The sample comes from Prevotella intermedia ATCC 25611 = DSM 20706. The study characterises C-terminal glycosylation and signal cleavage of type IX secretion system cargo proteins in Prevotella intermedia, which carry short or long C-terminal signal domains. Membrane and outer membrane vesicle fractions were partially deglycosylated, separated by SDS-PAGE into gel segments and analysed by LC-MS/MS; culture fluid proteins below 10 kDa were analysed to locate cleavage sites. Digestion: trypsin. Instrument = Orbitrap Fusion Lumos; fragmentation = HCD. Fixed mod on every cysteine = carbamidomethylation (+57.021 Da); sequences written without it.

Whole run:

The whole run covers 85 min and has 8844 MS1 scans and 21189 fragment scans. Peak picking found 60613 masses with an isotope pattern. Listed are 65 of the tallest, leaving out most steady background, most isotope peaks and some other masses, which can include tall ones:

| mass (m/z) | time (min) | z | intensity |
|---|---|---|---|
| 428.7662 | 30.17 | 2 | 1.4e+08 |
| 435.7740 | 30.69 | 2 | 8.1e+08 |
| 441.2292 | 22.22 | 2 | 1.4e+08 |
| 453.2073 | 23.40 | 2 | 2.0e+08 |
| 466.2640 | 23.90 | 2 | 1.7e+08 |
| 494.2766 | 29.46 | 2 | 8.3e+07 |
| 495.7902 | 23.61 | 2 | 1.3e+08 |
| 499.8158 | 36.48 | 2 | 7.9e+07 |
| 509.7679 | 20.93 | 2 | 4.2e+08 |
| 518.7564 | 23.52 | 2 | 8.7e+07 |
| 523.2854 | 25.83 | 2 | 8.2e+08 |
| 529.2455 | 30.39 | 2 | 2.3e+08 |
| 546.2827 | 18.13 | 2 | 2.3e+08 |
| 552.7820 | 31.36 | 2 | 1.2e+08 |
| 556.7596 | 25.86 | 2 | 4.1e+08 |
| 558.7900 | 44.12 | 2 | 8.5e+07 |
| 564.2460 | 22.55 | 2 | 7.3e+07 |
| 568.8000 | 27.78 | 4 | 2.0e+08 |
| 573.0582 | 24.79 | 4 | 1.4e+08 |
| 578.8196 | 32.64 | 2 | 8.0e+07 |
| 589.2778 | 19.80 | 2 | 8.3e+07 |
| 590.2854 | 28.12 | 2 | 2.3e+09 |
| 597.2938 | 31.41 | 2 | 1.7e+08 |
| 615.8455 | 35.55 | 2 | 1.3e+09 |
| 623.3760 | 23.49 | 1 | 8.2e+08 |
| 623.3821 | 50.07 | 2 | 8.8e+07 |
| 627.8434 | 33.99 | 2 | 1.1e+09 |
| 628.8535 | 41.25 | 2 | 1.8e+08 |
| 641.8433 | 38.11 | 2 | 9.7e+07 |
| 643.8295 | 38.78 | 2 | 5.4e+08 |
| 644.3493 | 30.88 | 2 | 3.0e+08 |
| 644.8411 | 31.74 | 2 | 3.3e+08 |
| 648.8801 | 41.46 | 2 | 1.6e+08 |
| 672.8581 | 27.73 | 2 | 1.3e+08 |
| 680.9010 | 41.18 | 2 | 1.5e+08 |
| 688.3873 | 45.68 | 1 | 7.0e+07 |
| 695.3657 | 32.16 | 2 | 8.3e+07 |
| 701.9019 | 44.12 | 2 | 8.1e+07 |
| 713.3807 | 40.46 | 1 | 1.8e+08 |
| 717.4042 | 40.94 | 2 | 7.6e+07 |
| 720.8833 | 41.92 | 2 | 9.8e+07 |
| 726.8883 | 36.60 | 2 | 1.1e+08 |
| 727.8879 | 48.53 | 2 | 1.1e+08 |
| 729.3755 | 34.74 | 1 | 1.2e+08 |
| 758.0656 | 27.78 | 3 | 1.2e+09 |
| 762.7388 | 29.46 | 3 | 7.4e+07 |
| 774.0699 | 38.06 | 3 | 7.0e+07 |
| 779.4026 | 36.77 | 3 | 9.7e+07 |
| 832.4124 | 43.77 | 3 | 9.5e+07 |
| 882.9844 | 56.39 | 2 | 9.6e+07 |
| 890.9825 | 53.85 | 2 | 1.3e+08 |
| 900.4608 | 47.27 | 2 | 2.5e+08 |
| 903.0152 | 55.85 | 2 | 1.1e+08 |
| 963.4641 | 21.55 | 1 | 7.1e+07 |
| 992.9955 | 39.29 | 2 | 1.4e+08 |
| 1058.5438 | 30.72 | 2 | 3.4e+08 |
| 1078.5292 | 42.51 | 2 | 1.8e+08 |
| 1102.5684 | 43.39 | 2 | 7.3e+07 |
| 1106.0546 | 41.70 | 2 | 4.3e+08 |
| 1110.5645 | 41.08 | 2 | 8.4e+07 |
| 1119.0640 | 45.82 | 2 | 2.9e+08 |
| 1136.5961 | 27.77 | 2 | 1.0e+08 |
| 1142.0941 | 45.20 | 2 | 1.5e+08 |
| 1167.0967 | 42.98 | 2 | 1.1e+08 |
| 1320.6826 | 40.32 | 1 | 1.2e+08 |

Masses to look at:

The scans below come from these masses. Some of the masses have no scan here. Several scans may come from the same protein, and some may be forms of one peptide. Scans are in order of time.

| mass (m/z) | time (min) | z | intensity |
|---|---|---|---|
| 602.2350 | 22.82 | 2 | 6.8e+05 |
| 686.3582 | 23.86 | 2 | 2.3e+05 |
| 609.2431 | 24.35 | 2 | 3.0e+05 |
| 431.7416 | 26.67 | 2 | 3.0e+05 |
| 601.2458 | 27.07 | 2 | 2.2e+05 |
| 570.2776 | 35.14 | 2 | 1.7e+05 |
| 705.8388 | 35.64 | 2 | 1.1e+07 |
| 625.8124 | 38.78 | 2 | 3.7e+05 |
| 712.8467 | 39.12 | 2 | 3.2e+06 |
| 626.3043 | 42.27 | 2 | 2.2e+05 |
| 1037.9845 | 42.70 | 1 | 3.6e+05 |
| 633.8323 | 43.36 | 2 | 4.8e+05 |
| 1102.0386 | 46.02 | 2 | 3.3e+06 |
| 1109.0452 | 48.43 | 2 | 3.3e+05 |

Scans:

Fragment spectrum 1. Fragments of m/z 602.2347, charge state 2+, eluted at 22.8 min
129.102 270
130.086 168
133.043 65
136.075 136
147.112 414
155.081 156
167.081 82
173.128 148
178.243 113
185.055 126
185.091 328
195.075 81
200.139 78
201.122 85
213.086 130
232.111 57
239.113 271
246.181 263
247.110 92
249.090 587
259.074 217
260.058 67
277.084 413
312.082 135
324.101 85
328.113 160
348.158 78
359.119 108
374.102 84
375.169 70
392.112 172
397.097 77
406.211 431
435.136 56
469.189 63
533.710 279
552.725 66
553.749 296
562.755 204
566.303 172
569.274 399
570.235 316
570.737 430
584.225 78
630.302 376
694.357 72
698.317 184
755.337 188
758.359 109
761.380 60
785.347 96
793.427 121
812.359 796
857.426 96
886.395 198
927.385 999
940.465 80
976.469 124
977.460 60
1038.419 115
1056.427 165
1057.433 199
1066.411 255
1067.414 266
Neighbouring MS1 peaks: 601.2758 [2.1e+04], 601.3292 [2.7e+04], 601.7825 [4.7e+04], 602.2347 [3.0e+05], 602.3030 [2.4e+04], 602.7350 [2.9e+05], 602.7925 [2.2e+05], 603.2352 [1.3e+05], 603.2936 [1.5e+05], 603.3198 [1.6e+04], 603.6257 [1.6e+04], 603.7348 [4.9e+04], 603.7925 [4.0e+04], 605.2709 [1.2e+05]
Ion assignments:
y1 +K	147.11
y2 +V	246.18
y3 +C	406.21
y4 +Y	569.27
y5 +E	698.32
y6 +G	755.34
y7 +G	812.36
y8 +D	927.39
y9 +E	1056.43
b2 +M[Oxidation]E	277.08
b3 +D	392.11
y1-H2O	129.10
y1-NH3	130.09
y9-H2O	1038.42
b2-CH4SO	213.09
b2-H2O	259.07
b3-CH4SO	328.11
b3-H2O	374.10
a2	249.09
prec-CH4SO 2+	570.24
int. YC	324.10
int. EDGG	359.12
imm. C(cam)	133.04
imm. Y	136.08
prec-CH4SO 2+ iso1	570.74
y9 iso1	1057.43
Putative peptide: M[Oxidation]EDGGEYCVK
ID confidence: 99%
Source protein: Peptidase (CTM50_07805, A0A246EVP6)
Probable second peptide in the scan: TVM[Oxidation]VQPNM[Oxidation]PR, charge 2, m/z 602.79; its peaks: b2 201.12, b3 348.16, y5 630.30, y6 758.36, y7 857.43

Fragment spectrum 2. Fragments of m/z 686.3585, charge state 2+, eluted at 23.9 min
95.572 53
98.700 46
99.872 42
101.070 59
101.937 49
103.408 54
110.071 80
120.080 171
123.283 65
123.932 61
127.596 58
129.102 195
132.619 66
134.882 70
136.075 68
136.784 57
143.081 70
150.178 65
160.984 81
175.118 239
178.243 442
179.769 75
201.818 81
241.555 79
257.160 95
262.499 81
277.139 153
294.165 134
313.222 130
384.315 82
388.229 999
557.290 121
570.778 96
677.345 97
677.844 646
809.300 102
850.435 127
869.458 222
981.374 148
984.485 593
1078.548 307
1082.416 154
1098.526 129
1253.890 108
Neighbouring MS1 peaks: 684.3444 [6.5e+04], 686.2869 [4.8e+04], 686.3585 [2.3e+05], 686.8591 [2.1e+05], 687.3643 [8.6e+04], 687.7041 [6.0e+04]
Ion assignments:
y1 +R	175.12
y3 +NV	388.23
y7	850.44
y9 +VE	1078.55
b2 +HR	294.17
b7	869.46
b8 +D	984.49
b9 +N	1098.53
y2-NH3	257.16
b2-NH3	277.14
prec-H2O 2+	677.35
prec-NH3 2+	677.84
imm. H	110.07
imm. Y	136.08
Putative peptide: HRVELYADNVR
ID confidence: 99%
Source protein: Peptidase (CTM50_07805, A0A246EVP6)

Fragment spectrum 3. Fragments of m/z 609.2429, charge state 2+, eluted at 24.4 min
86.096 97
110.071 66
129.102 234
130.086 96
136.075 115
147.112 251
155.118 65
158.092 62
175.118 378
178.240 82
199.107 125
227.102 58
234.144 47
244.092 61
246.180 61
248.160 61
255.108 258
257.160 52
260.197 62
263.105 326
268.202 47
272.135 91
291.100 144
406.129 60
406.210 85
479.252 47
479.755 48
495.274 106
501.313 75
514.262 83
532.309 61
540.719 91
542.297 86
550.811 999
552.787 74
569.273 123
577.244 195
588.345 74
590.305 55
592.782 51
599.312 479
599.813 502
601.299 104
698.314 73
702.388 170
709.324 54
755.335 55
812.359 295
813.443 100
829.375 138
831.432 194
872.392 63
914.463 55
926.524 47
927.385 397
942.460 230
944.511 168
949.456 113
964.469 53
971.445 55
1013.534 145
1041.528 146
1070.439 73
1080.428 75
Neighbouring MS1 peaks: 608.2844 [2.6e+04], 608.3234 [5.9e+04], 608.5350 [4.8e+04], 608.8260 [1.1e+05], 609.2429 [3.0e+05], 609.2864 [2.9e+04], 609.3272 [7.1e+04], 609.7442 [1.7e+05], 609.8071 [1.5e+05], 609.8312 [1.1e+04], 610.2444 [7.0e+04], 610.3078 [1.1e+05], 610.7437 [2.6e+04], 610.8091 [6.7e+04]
Against scan 1, the neutral mass is about 14.02 Da heavier. Shared peaks include that scan's y1, y2, y3, y4, y5, y6, y7 and y8. Moved by the same mass: that scan's b2 to 291.10, b3 to 406.13, y9 to 1070.44.
Ion assignments:
y1 +K	147.11
y2 +V	246.18
y3 +C	406.21
y4 +Y	569.27
y5 +E	698.31
y6 +G	755.34
y7 +G	812.36
y8 +D	927.39
y9 +E[Methyl]	1070.44
b2 +M[Oxidation]E[Methyl]	291.10
b3 +D	406.13
y1-H2O	129.10
y1-NH3	130.09
b2-CH4SO	227.10
a2	263.11
prec-CH4SO 2+	577.24
int. GGE	244.09
imm. Y	136.08
Putative peptide: M[Oxidation]E[Methyl]DGGEYCVK
ID confidence: 90%
Source protein: Peptidase (CTM50_07805, A0A246EVP6)

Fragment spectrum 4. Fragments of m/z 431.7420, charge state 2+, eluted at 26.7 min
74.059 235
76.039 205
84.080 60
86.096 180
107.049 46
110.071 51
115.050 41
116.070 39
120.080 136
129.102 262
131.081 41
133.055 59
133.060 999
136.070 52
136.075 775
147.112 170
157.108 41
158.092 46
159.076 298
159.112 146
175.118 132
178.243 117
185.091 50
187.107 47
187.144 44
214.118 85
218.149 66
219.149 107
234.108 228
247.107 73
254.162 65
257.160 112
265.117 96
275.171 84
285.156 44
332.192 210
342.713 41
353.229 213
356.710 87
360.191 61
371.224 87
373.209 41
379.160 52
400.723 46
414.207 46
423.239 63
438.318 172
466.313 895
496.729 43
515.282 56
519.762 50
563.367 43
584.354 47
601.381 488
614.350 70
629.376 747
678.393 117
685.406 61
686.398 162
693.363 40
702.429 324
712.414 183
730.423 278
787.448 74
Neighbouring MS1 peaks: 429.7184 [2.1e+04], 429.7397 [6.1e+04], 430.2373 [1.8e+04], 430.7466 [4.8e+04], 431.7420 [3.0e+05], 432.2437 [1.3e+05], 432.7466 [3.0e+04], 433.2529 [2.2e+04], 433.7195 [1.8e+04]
Ion assignments:
y1 +G	76.04
y2 +G	133.06
y3 +T	234.11
b2 +RP	254.16
b3 +V	353.23
b4 +L	466.31
b5 +Y	629.38
b6 +T	730.42
b7 +G	787.45
y2-H2O	115.05
y4-H2O	379.16
b6-H2O	712.41
b6-H2O 2+	356.71
a4	438.32
a5	601.38
a6	702.43
int. TG-CO	131.08
int. TG	159.08
int. YT-H2O	247.11
int. YT	265.12
imm. T	74.06
imm. L/I	86.10
imm. Y	136.08
Putative peptide: RPVLYTGG
ID confidence: 99%
Source protein: Peptidase (CTM50_07805, A0A246EVP6)

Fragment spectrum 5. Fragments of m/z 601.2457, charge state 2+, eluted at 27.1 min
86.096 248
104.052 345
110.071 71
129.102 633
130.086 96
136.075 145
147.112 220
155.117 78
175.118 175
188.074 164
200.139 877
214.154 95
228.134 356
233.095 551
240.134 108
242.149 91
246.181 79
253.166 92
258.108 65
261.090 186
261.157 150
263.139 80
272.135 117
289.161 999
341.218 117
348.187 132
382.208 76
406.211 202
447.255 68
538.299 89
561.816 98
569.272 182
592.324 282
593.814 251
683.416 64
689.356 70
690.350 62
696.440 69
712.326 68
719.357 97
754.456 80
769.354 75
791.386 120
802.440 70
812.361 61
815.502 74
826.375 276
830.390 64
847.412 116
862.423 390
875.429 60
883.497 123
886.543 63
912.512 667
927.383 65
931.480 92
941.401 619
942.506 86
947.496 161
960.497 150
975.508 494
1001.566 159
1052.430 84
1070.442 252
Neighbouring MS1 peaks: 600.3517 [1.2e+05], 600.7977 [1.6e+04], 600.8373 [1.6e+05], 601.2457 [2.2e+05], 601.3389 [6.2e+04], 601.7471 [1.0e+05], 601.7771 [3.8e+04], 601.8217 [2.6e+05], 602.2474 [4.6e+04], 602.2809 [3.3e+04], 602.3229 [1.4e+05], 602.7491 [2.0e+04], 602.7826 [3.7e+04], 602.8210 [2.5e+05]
Relative to scan 3, this peptide measures about 15.99 Da lighter. Recurring here: scan 3's y1, y2, y3, y4 and y9.
Ion assignments:
y1 +K	147.11
y2 +V	246.18
y3 +C	406.21
y4 +Y	569.27
y5 +E[Methyl]	712.33
y6 +G	769.35
y7 +G	826.38
y8 +D	941.40
y9 +E	1070.44
b2 +ME	261.09
y1-H2O	129.10
y1-NH3	130.09
y9-H2O	1052.43
a2	233.10
int. GGE[Methyl]	258.11
imm. M	104.05
imm. Y	136.08
Putative peptide: MEDGGE[Methyl]YCVK
ID confidence: 90%
Source protein: Peptidase (CTM50_07805, A0A246EVP6)

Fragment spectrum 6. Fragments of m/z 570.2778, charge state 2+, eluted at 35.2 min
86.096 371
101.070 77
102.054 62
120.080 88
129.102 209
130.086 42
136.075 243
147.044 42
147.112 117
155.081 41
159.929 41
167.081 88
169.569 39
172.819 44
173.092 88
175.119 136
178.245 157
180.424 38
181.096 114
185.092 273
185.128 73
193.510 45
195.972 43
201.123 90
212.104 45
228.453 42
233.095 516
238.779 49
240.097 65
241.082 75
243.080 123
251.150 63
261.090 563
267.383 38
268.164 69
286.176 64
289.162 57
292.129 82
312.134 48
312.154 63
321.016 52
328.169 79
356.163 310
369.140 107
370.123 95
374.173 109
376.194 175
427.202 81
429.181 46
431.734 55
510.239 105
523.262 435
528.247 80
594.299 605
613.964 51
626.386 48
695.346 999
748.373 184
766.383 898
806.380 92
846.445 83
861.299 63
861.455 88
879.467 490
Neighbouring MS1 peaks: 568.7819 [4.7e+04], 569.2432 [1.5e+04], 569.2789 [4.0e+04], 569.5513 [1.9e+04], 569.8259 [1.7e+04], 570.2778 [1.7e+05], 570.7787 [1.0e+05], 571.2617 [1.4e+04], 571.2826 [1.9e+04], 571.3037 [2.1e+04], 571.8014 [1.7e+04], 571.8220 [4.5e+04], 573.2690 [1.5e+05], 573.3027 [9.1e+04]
Ion assignments:
y1 +R	175.12
y2 +N	289.16
y3 +S	376.19
y4 +F	523.26
y5 +A	594.30
y6 +T	695.35
y7 +A	766.38
y8 +L	879.47
b2 +EM	261.09
b3 +L	374.17
y7-H2O	748.37
y8-H2O	861.46
b2-H2O	243.08
b3-H2O	356.16
b4-H2O	427.20
b5-H2O	528.25
a1	102.05
a2	233.10
int. AT-H2O	155.08
int. AT	173.09
int. LA	185.13
int. LAT-H2O	268.16
int. LAT	286.18
imm. L/I	86.10
imm. F	120.08
Putative peptide: EMLATAFSNR
ID confidence: 99%
Source protein: Peptidase (CTM50_07805, A0A246EVP6)

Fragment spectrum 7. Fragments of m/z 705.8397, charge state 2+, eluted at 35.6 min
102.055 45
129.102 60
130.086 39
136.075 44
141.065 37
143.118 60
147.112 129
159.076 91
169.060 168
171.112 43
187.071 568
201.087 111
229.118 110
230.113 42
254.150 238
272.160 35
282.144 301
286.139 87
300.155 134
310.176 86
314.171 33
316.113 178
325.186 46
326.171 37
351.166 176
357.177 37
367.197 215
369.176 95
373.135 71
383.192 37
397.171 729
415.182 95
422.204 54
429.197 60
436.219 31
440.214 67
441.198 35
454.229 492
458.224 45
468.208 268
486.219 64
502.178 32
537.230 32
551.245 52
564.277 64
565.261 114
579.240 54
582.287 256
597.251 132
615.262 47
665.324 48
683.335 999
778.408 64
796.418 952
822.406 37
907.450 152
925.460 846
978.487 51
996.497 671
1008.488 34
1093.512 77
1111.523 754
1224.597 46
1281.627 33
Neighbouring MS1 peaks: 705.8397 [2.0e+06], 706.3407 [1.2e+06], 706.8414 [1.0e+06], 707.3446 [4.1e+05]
Ion assignments:
y1 +K	147.11
y2 +Y	310.18
y3 +G	367.20
y4 +S	454.23
y5 +Q	582.29
y6 +T	683.34
y7 +L	796.42
y8 +E	925.46
y9 +A	996.50
y10 +D	1111.52
y11 +L	1224.60
y12 +G	1281.63
b2 +EG	187.07
b3 +L	300.16
b4 +D	415.18
b5 +A	486.22
b6 +E	615.26
y1-H2O	129.10
y1-NH3	130.09
y4-H2O	436.22
y5-H2O	564.28
y5-NH3	565.26
y6-H2O	665.32
y7-H2O	778.41
y8-H2O	907.45
y9-H2O	978.49
y10-H2O	1093.51
b2-H2O	169.06
b3-H2O	282.14
b4-H2O	397.17
b5-H2O	468.21
b6-H2O	597.25
a1	102.06
a2	159.08
a3	272.16
a5	458.22
int. GL-CO	143.12
int. GL	171.11
int. AE	201.09
int. LD	229.12
int. TQ	230.11
int. GLD	286.14
int. AEL	314.17
int. DAE	316.11
int. GLDA	357.18
int. LDAE	429.20
imm. Y	136.08
Putative peptide: EGLDAELTQSGYK
ID confidence: 99%
Source protein: Peptidase (CTM50_07805, A0A246EVP6)

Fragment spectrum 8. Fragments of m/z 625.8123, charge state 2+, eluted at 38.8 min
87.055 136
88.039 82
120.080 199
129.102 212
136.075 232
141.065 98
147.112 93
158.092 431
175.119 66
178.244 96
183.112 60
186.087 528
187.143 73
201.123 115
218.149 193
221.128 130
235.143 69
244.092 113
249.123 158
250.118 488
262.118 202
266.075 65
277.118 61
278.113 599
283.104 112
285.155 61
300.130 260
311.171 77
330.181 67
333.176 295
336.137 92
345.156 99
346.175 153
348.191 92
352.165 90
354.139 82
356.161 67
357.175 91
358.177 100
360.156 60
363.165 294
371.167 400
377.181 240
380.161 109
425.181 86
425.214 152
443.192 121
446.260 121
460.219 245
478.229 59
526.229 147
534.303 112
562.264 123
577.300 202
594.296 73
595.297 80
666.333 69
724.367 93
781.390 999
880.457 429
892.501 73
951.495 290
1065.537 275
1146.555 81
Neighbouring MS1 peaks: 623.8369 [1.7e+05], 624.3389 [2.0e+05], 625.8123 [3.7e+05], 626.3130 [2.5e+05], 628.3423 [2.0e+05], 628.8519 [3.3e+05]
Ion assignments:
y1 +K	147.11
y2 +A	218.15
y3 +D	333.18
y4 +I	446.26
y5 +M	577.30
y6 +F	724.37
y7 +G	781.39
y8 +V	880.46
y9 +A	951.50
y10 +N	1065.54
b2 +NA	186.09
b3 +N	300.13
b4 +A	371.17
y1-H2O	129.10
y2-NH3	201.12
b3-NH3	283.10
b4-NH3	354.14
a1	87.06
a2	158.09
int. NAV	285.16
int. GFM	336.14
int. MID	360.16
imm. D	88.04
imm. F	120.08
Putative peptide: NANAVGFMIDAK
ID confidence: 99%
Source protein: Peptidase (CTM50_07805, A0A246EVP6)

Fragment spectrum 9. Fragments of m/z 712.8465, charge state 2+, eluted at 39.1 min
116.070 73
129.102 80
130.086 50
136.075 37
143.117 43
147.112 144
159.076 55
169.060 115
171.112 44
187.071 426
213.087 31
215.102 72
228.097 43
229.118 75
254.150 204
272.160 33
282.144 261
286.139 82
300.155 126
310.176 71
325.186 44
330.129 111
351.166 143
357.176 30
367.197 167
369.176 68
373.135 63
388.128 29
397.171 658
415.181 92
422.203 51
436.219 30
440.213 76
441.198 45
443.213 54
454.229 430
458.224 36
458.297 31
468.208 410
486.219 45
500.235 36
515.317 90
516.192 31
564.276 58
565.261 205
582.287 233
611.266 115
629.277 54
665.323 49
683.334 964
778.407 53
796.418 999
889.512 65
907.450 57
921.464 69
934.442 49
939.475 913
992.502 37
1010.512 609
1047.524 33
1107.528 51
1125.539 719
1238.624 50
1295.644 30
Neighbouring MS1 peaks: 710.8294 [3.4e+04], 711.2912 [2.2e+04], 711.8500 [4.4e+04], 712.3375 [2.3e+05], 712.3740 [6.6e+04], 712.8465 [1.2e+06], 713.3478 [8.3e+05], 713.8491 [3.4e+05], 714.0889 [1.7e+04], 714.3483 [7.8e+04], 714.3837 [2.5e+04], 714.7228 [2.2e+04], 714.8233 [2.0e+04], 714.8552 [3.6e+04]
Compared with scan 7, the neutral mass is about 14.01 Da heavier. Recurring here: that scan's b5, y1, y2, y3, y4, y5, y6 and y7. Shifted by that mass: that scan's b6 to 629.28, y8 to 939.48, y9 to 1010.51, y10 to 1125.54, y11 to 1238.62.
Ion assignments:
y1 +K	147.11
y2 +Y	310.18
y3 +G	367.20
y4 +S	454.23
y5 +Q	582.29
y6 +T	683.33
y7 +L	796.42
y8 +E[Methyl]	939.48
y9 +A	1010.51
y10 +D	1125.54
y11 +L	1238.62
y12 +G	1295.64
b2 +EG	187.07
b3 +L	300.16
b4 +D	415.18
b5 +A	486.22
b6 +E[Methyl]	629.28
y1-H2O	129.10
y1-NH3	130.09
y4-H2O	436.22
y5-H2O	564.28
y5-NH3	565.26
y6-H2O	665.32
y7-H2O	778.41
y8-H2O	921.46
y9-H2O	992.50
y10-H2O	1107.53
b2-H2O	169.06
b3-H2O	282.14
b4-H2O	397.17
b5-H2O	468.21
b6-H2O	611.27
a2	159.08
a3	272.16
a5	458.22
int. GL-CO	143.12
int. GL	171.11
int. AE[Methyl]	215.10
int. LD	229.12
int. GLD	286.14
int. DAE[Methyl]	330.13
int. GLDA	357.18
int. LDAE[Methyl]	443.21
imm. Y	136.08
Putative peptide: EGLDAE[Methyl]LTQSGYK
ID confidence: 90%
Source protein: Peptidase (CTM50_07805, A0A246EVP6)

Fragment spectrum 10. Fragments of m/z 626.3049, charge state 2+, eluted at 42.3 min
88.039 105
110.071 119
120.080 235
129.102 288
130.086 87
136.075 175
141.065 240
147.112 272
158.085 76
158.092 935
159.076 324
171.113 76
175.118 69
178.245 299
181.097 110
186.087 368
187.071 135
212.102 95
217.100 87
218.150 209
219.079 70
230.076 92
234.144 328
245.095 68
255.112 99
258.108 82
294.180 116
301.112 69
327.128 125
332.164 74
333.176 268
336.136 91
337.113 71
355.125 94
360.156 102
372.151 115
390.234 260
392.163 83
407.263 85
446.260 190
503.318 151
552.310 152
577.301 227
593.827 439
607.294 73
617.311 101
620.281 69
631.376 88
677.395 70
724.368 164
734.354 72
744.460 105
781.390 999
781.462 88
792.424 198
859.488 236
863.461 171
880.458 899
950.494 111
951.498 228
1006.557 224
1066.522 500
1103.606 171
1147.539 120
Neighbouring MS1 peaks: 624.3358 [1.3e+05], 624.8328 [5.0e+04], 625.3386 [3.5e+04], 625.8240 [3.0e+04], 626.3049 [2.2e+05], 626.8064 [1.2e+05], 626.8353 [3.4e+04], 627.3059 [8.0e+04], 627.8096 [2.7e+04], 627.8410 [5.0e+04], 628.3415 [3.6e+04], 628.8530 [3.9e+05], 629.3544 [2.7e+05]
Compared with scan 8, the neutral mass is about 0.99 Da heavier. The peaks in common include scan 8's y2, y3, y4, y5, y6, y7, y8 and y9. Shifted by that mass: scan 8's b3 to 301.11, b4 to 372.15, y10 to 1066.52.
Ion assignments:
y1 +K	147.11
y2 +A	218.15
y3 +D	333.18
y4 +I	446.26
y5 +M	577.30
y6 +F	724.37
y7 +G	781.39
y8 +V	880.46
y9 +A	951.50
y10 +N[Deamidated]	1066.52
b2 +NA	186.09
b3 +N[Deamidated]	301.11
b4 +A	372.15
y1-H2O	129.10
y1-NH3	130.09
b4-NH3	355.13
a2	158.09
int. AN[Deamidated]-CO	159.08
int. AV	171.11
int. AN[Deamidated]	187.07
int. AN[Deamidated]A	258.11
int. GFM	336.14
int. MID	360.16
imm. D	88.04
imm. F	120.08
Putative peptide: NAN[Deamidated]AVGFMIDAK
ID confidence: 95%
Source protein: Peptidase (CTM50_07805, A0A246EVP6)

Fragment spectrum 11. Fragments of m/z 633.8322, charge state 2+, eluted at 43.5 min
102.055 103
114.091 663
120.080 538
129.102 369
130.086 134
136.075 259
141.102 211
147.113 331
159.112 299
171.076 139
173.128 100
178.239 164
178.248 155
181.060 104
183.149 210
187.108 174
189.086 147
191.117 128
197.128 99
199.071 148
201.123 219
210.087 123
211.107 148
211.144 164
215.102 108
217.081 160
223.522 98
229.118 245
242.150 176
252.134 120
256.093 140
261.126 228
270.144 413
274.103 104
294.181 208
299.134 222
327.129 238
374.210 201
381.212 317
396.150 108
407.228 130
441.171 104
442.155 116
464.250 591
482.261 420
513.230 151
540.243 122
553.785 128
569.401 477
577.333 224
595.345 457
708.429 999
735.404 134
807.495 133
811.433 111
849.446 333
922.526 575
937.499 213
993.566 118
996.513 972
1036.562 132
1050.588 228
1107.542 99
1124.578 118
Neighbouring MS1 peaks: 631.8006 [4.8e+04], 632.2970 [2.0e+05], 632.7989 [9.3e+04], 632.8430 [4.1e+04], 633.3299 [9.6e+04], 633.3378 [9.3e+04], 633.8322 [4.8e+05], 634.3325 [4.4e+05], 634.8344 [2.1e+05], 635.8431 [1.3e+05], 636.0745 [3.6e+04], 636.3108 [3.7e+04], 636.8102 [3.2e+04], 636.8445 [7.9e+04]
Ion assignments:
y1 +K	147.11
y2 +F	294.18
y3 +S	381.21
y4 +T	482.26
y5 +L	595.35
y6 +L	708.43
y7 +V	807.50
y8 +N[Deamidated]	922.53
y9 +A	993.57
y10 +G	1050.59
b2 +ES	217.08
b3 +G	274.10
y1-H2O	129.10
y1-NH3	130.09
y4-H2O	464.25
y5-H2O	577.33
b2-H2O	199.07
b3-H2O	256.09
b4-H2O	327.13
b5-H2O	442.16
a1	102.06
a2	189.09
int. N[Deamidated]V-CO	187.11
int. N[Deamidated]V	215.10
imm. F	120.08
Putative peptide: ESGAN[Deamidated]VLLTSFK
ID confidence: 99%
Source protein: Peptidase (CTM50_07805, A0A246EVP6)

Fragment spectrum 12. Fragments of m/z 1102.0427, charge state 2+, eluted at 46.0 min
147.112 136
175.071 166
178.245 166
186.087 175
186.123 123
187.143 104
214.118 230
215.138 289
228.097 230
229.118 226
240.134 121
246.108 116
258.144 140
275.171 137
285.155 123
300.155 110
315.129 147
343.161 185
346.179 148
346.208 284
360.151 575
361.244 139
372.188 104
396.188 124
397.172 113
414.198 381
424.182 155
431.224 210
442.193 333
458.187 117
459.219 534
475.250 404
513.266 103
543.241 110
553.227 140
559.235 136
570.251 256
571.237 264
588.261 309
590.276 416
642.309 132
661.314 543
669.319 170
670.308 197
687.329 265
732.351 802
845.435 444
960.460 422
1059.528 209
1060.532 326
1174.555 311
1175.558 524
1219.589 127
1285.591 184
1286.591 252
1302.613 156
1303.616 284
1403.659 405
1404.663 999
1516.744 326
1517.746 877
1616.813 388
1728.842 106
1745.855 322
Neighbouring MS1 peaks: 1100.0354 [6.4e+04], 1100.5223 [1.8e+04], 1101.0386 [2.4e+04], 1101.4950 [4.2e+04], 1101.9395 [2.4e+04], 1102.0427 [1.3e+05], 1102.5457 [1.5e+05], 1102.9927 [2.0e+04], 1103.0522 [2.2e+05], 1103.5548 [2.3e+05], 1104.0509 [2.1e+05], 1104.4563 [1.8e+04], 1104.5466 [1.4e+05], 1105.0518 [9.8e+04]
Ion assignments:
y1 +K	147.11
y2 +Q	275.17
y3 +A	346.21
y4 +E	475.25
y5 +D	590.28
y6 +A	661.31
y7 +A	732.35
y8 +I	845.44
y9 +D	960.46
y10 +V	1059.53
y11 +D	1174.56
y12 +Q	1302.61
y13 +T	1403.66
y14 +L	1516.74
b2 +SS	175.07
b3 +A	246.11
b4 +N	360.15
b5 +V	459.22
b6 +E	588.26
b7 +V	687.33
y2-NH3	258.14
y12-NH3	1285.59
b3-H2O	228.10
b5-NH3	442.19
b6-H2O	570.25
b6-NH3	571.24
b7-H2O	669.32
b7-NH3	670.31
a5	431.22
int. AN	186.09
int. NV-CO	186.12
int. LT-CO	187.14
int. NV	214.12
int. LT	215.14
int. VE	229.12
int. ANV	285.16
int. DIA	300.16
int. NVE	343.16
int. SANV	372.19
int. ANVE	414.20
int. QDVD	458.19
y12-NH3 iso1	1286.59
Putative peptide: SSANVEVLTQDVDIAADEAQK
ID confidence: 99%
Source protein: a variant or close relative of Peptidase (CTM50_07805, A0A246EVP6)

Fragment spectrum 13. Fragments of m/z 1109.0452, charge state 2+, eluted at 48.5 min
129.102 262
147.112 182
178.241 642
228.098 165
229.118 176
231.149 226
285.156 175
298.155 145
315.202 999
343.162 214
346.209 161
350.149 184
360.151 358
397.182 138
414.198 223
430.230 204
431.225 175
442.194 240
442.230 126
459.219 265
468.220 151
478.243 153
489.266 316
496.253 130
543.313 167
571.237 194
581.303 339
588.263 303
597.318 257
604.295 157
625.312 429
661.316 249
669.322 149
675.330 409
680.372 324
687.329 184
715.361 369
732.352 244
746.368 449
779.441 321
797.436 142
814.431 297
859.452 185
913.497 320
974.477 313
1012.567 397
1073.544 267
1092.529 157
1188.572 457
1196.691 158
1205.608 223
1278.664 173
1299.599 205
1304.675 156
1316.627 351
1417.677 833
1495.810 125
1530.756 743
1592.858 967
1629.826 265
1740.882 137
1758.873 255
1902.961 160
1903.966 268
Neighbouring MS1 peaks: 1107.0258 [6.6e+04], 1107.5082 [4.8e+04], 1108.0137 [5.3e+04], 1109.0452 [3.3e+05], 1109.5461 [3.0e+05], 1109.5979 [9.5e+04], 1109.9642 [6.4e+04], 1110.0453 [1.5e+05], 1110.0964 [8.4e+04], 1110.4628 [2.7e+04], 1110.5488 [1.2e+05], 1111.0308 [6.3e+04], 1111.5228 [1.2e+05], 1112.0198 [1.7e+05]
Relative to scan 12, the neutral mass is about 14.01 Da heavier. The peaks in common include that scan's b4, b5, b6, b7, y1 and y3. Moved by the same mass: that scan's y4 to 489.27, y5 to 604.30, y6 to 675.33, y7 to 746.37, y8 to 859.45.
Ion assignments:
y1 +K	147.11
y3 +AQ	346.21
y4 +E[Methyl]	489.27
y5 +D	604.30
y6 +A	675.33
y7 +A	746.37
y8 +I	859.45
y9 +D	974.48
y10 +V	1073.54
y11 +D	1188.57
y12 +Q	1316.63
y13 +T	1417.68
y14 +L	1530.76
y15 +V	1629.83
y16 +E	1758.87
b4	360.15
b5 +V	459.22
b6 +E	588.26
b7 +V	687.33
y1-H2O	129.10
y12-NH3	1299.60
b3-H2O	228.10
b5-NH3	442.19
b6-NH3	571.24
b7-H2O	669.32
a5	431.23
int. VE	229.12
int. ANV	285.16
int. NVE	343.16
int. ANVE	414.20
int. NVEV	442.23
Putative peptide: SSANVEVLTQDVDIAADE[Methyl]AQK
ID confidence: 90%
Source protein: a variant or close relative of Peptidase (CTM50_07805, A0A246EVP6)

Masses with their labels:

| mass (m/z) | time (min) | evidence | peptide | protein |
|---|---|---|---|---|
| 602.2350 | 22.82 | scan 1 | M[Oxidation]EDGGEYCVK | Peptidase (A0A246EVP6) |
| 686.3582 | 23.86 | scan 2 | HRVELYADNVR | Peptidase (A0A246EVP6) |
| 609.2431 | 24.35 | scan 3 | M[Oxidation]E[Methyl]DGGEYCVK | Peptidase (A0A246EVP6) |
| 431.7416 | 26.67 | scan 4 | RPVLYTGG | Peptidase (A0A246EVP6) |
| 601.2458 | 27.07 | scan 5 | MEDGGE[Methyl]YCVK | Peptidase (A0A246EVP6) |
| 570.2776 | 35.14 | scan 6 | EMLATAFSNR | Peptidase (A0A246EVP6) |
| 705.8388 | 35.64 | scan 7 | EGLDAELTQSGYK | Peptidase (A0A246EVP6) |
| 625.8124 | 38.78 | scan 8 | NANAVGFMIDAK | Peptidase (A0A246EVP6) |
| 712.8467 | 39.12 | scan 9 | EGLDAE[Methyl]LTQSGYK | Peptidase (A0A246EVP6) |
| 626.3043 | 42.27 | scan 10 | NAN[Deamidated]AVGFMIDAK | Peptidase (A0A246EVP6) |
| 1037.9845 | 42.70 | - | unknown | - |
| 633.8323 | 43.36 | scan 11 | ESGAN[Deamidated]VLLTSFK | Peptidase (A0A246EVP6) |
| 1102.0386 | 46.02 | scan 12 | SSANVEVLTQDVDIAADEAQK | a variant or close relative of Peptidase (A0A246EVP6) |
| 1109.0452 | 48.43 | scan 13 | SSANVEVLTQDVDIAADE[Methyl]AQK | a variant or close relative of Peptidase (A0A246EVP6) |

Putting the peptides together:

- Scans 1, 2, 3, 4, 5, 6, 7, 8, 9, 10, 11, 12 and 13: 8 peptides of Peptidase (CTM50_07805, A0A246EVP6) or of its close relatives.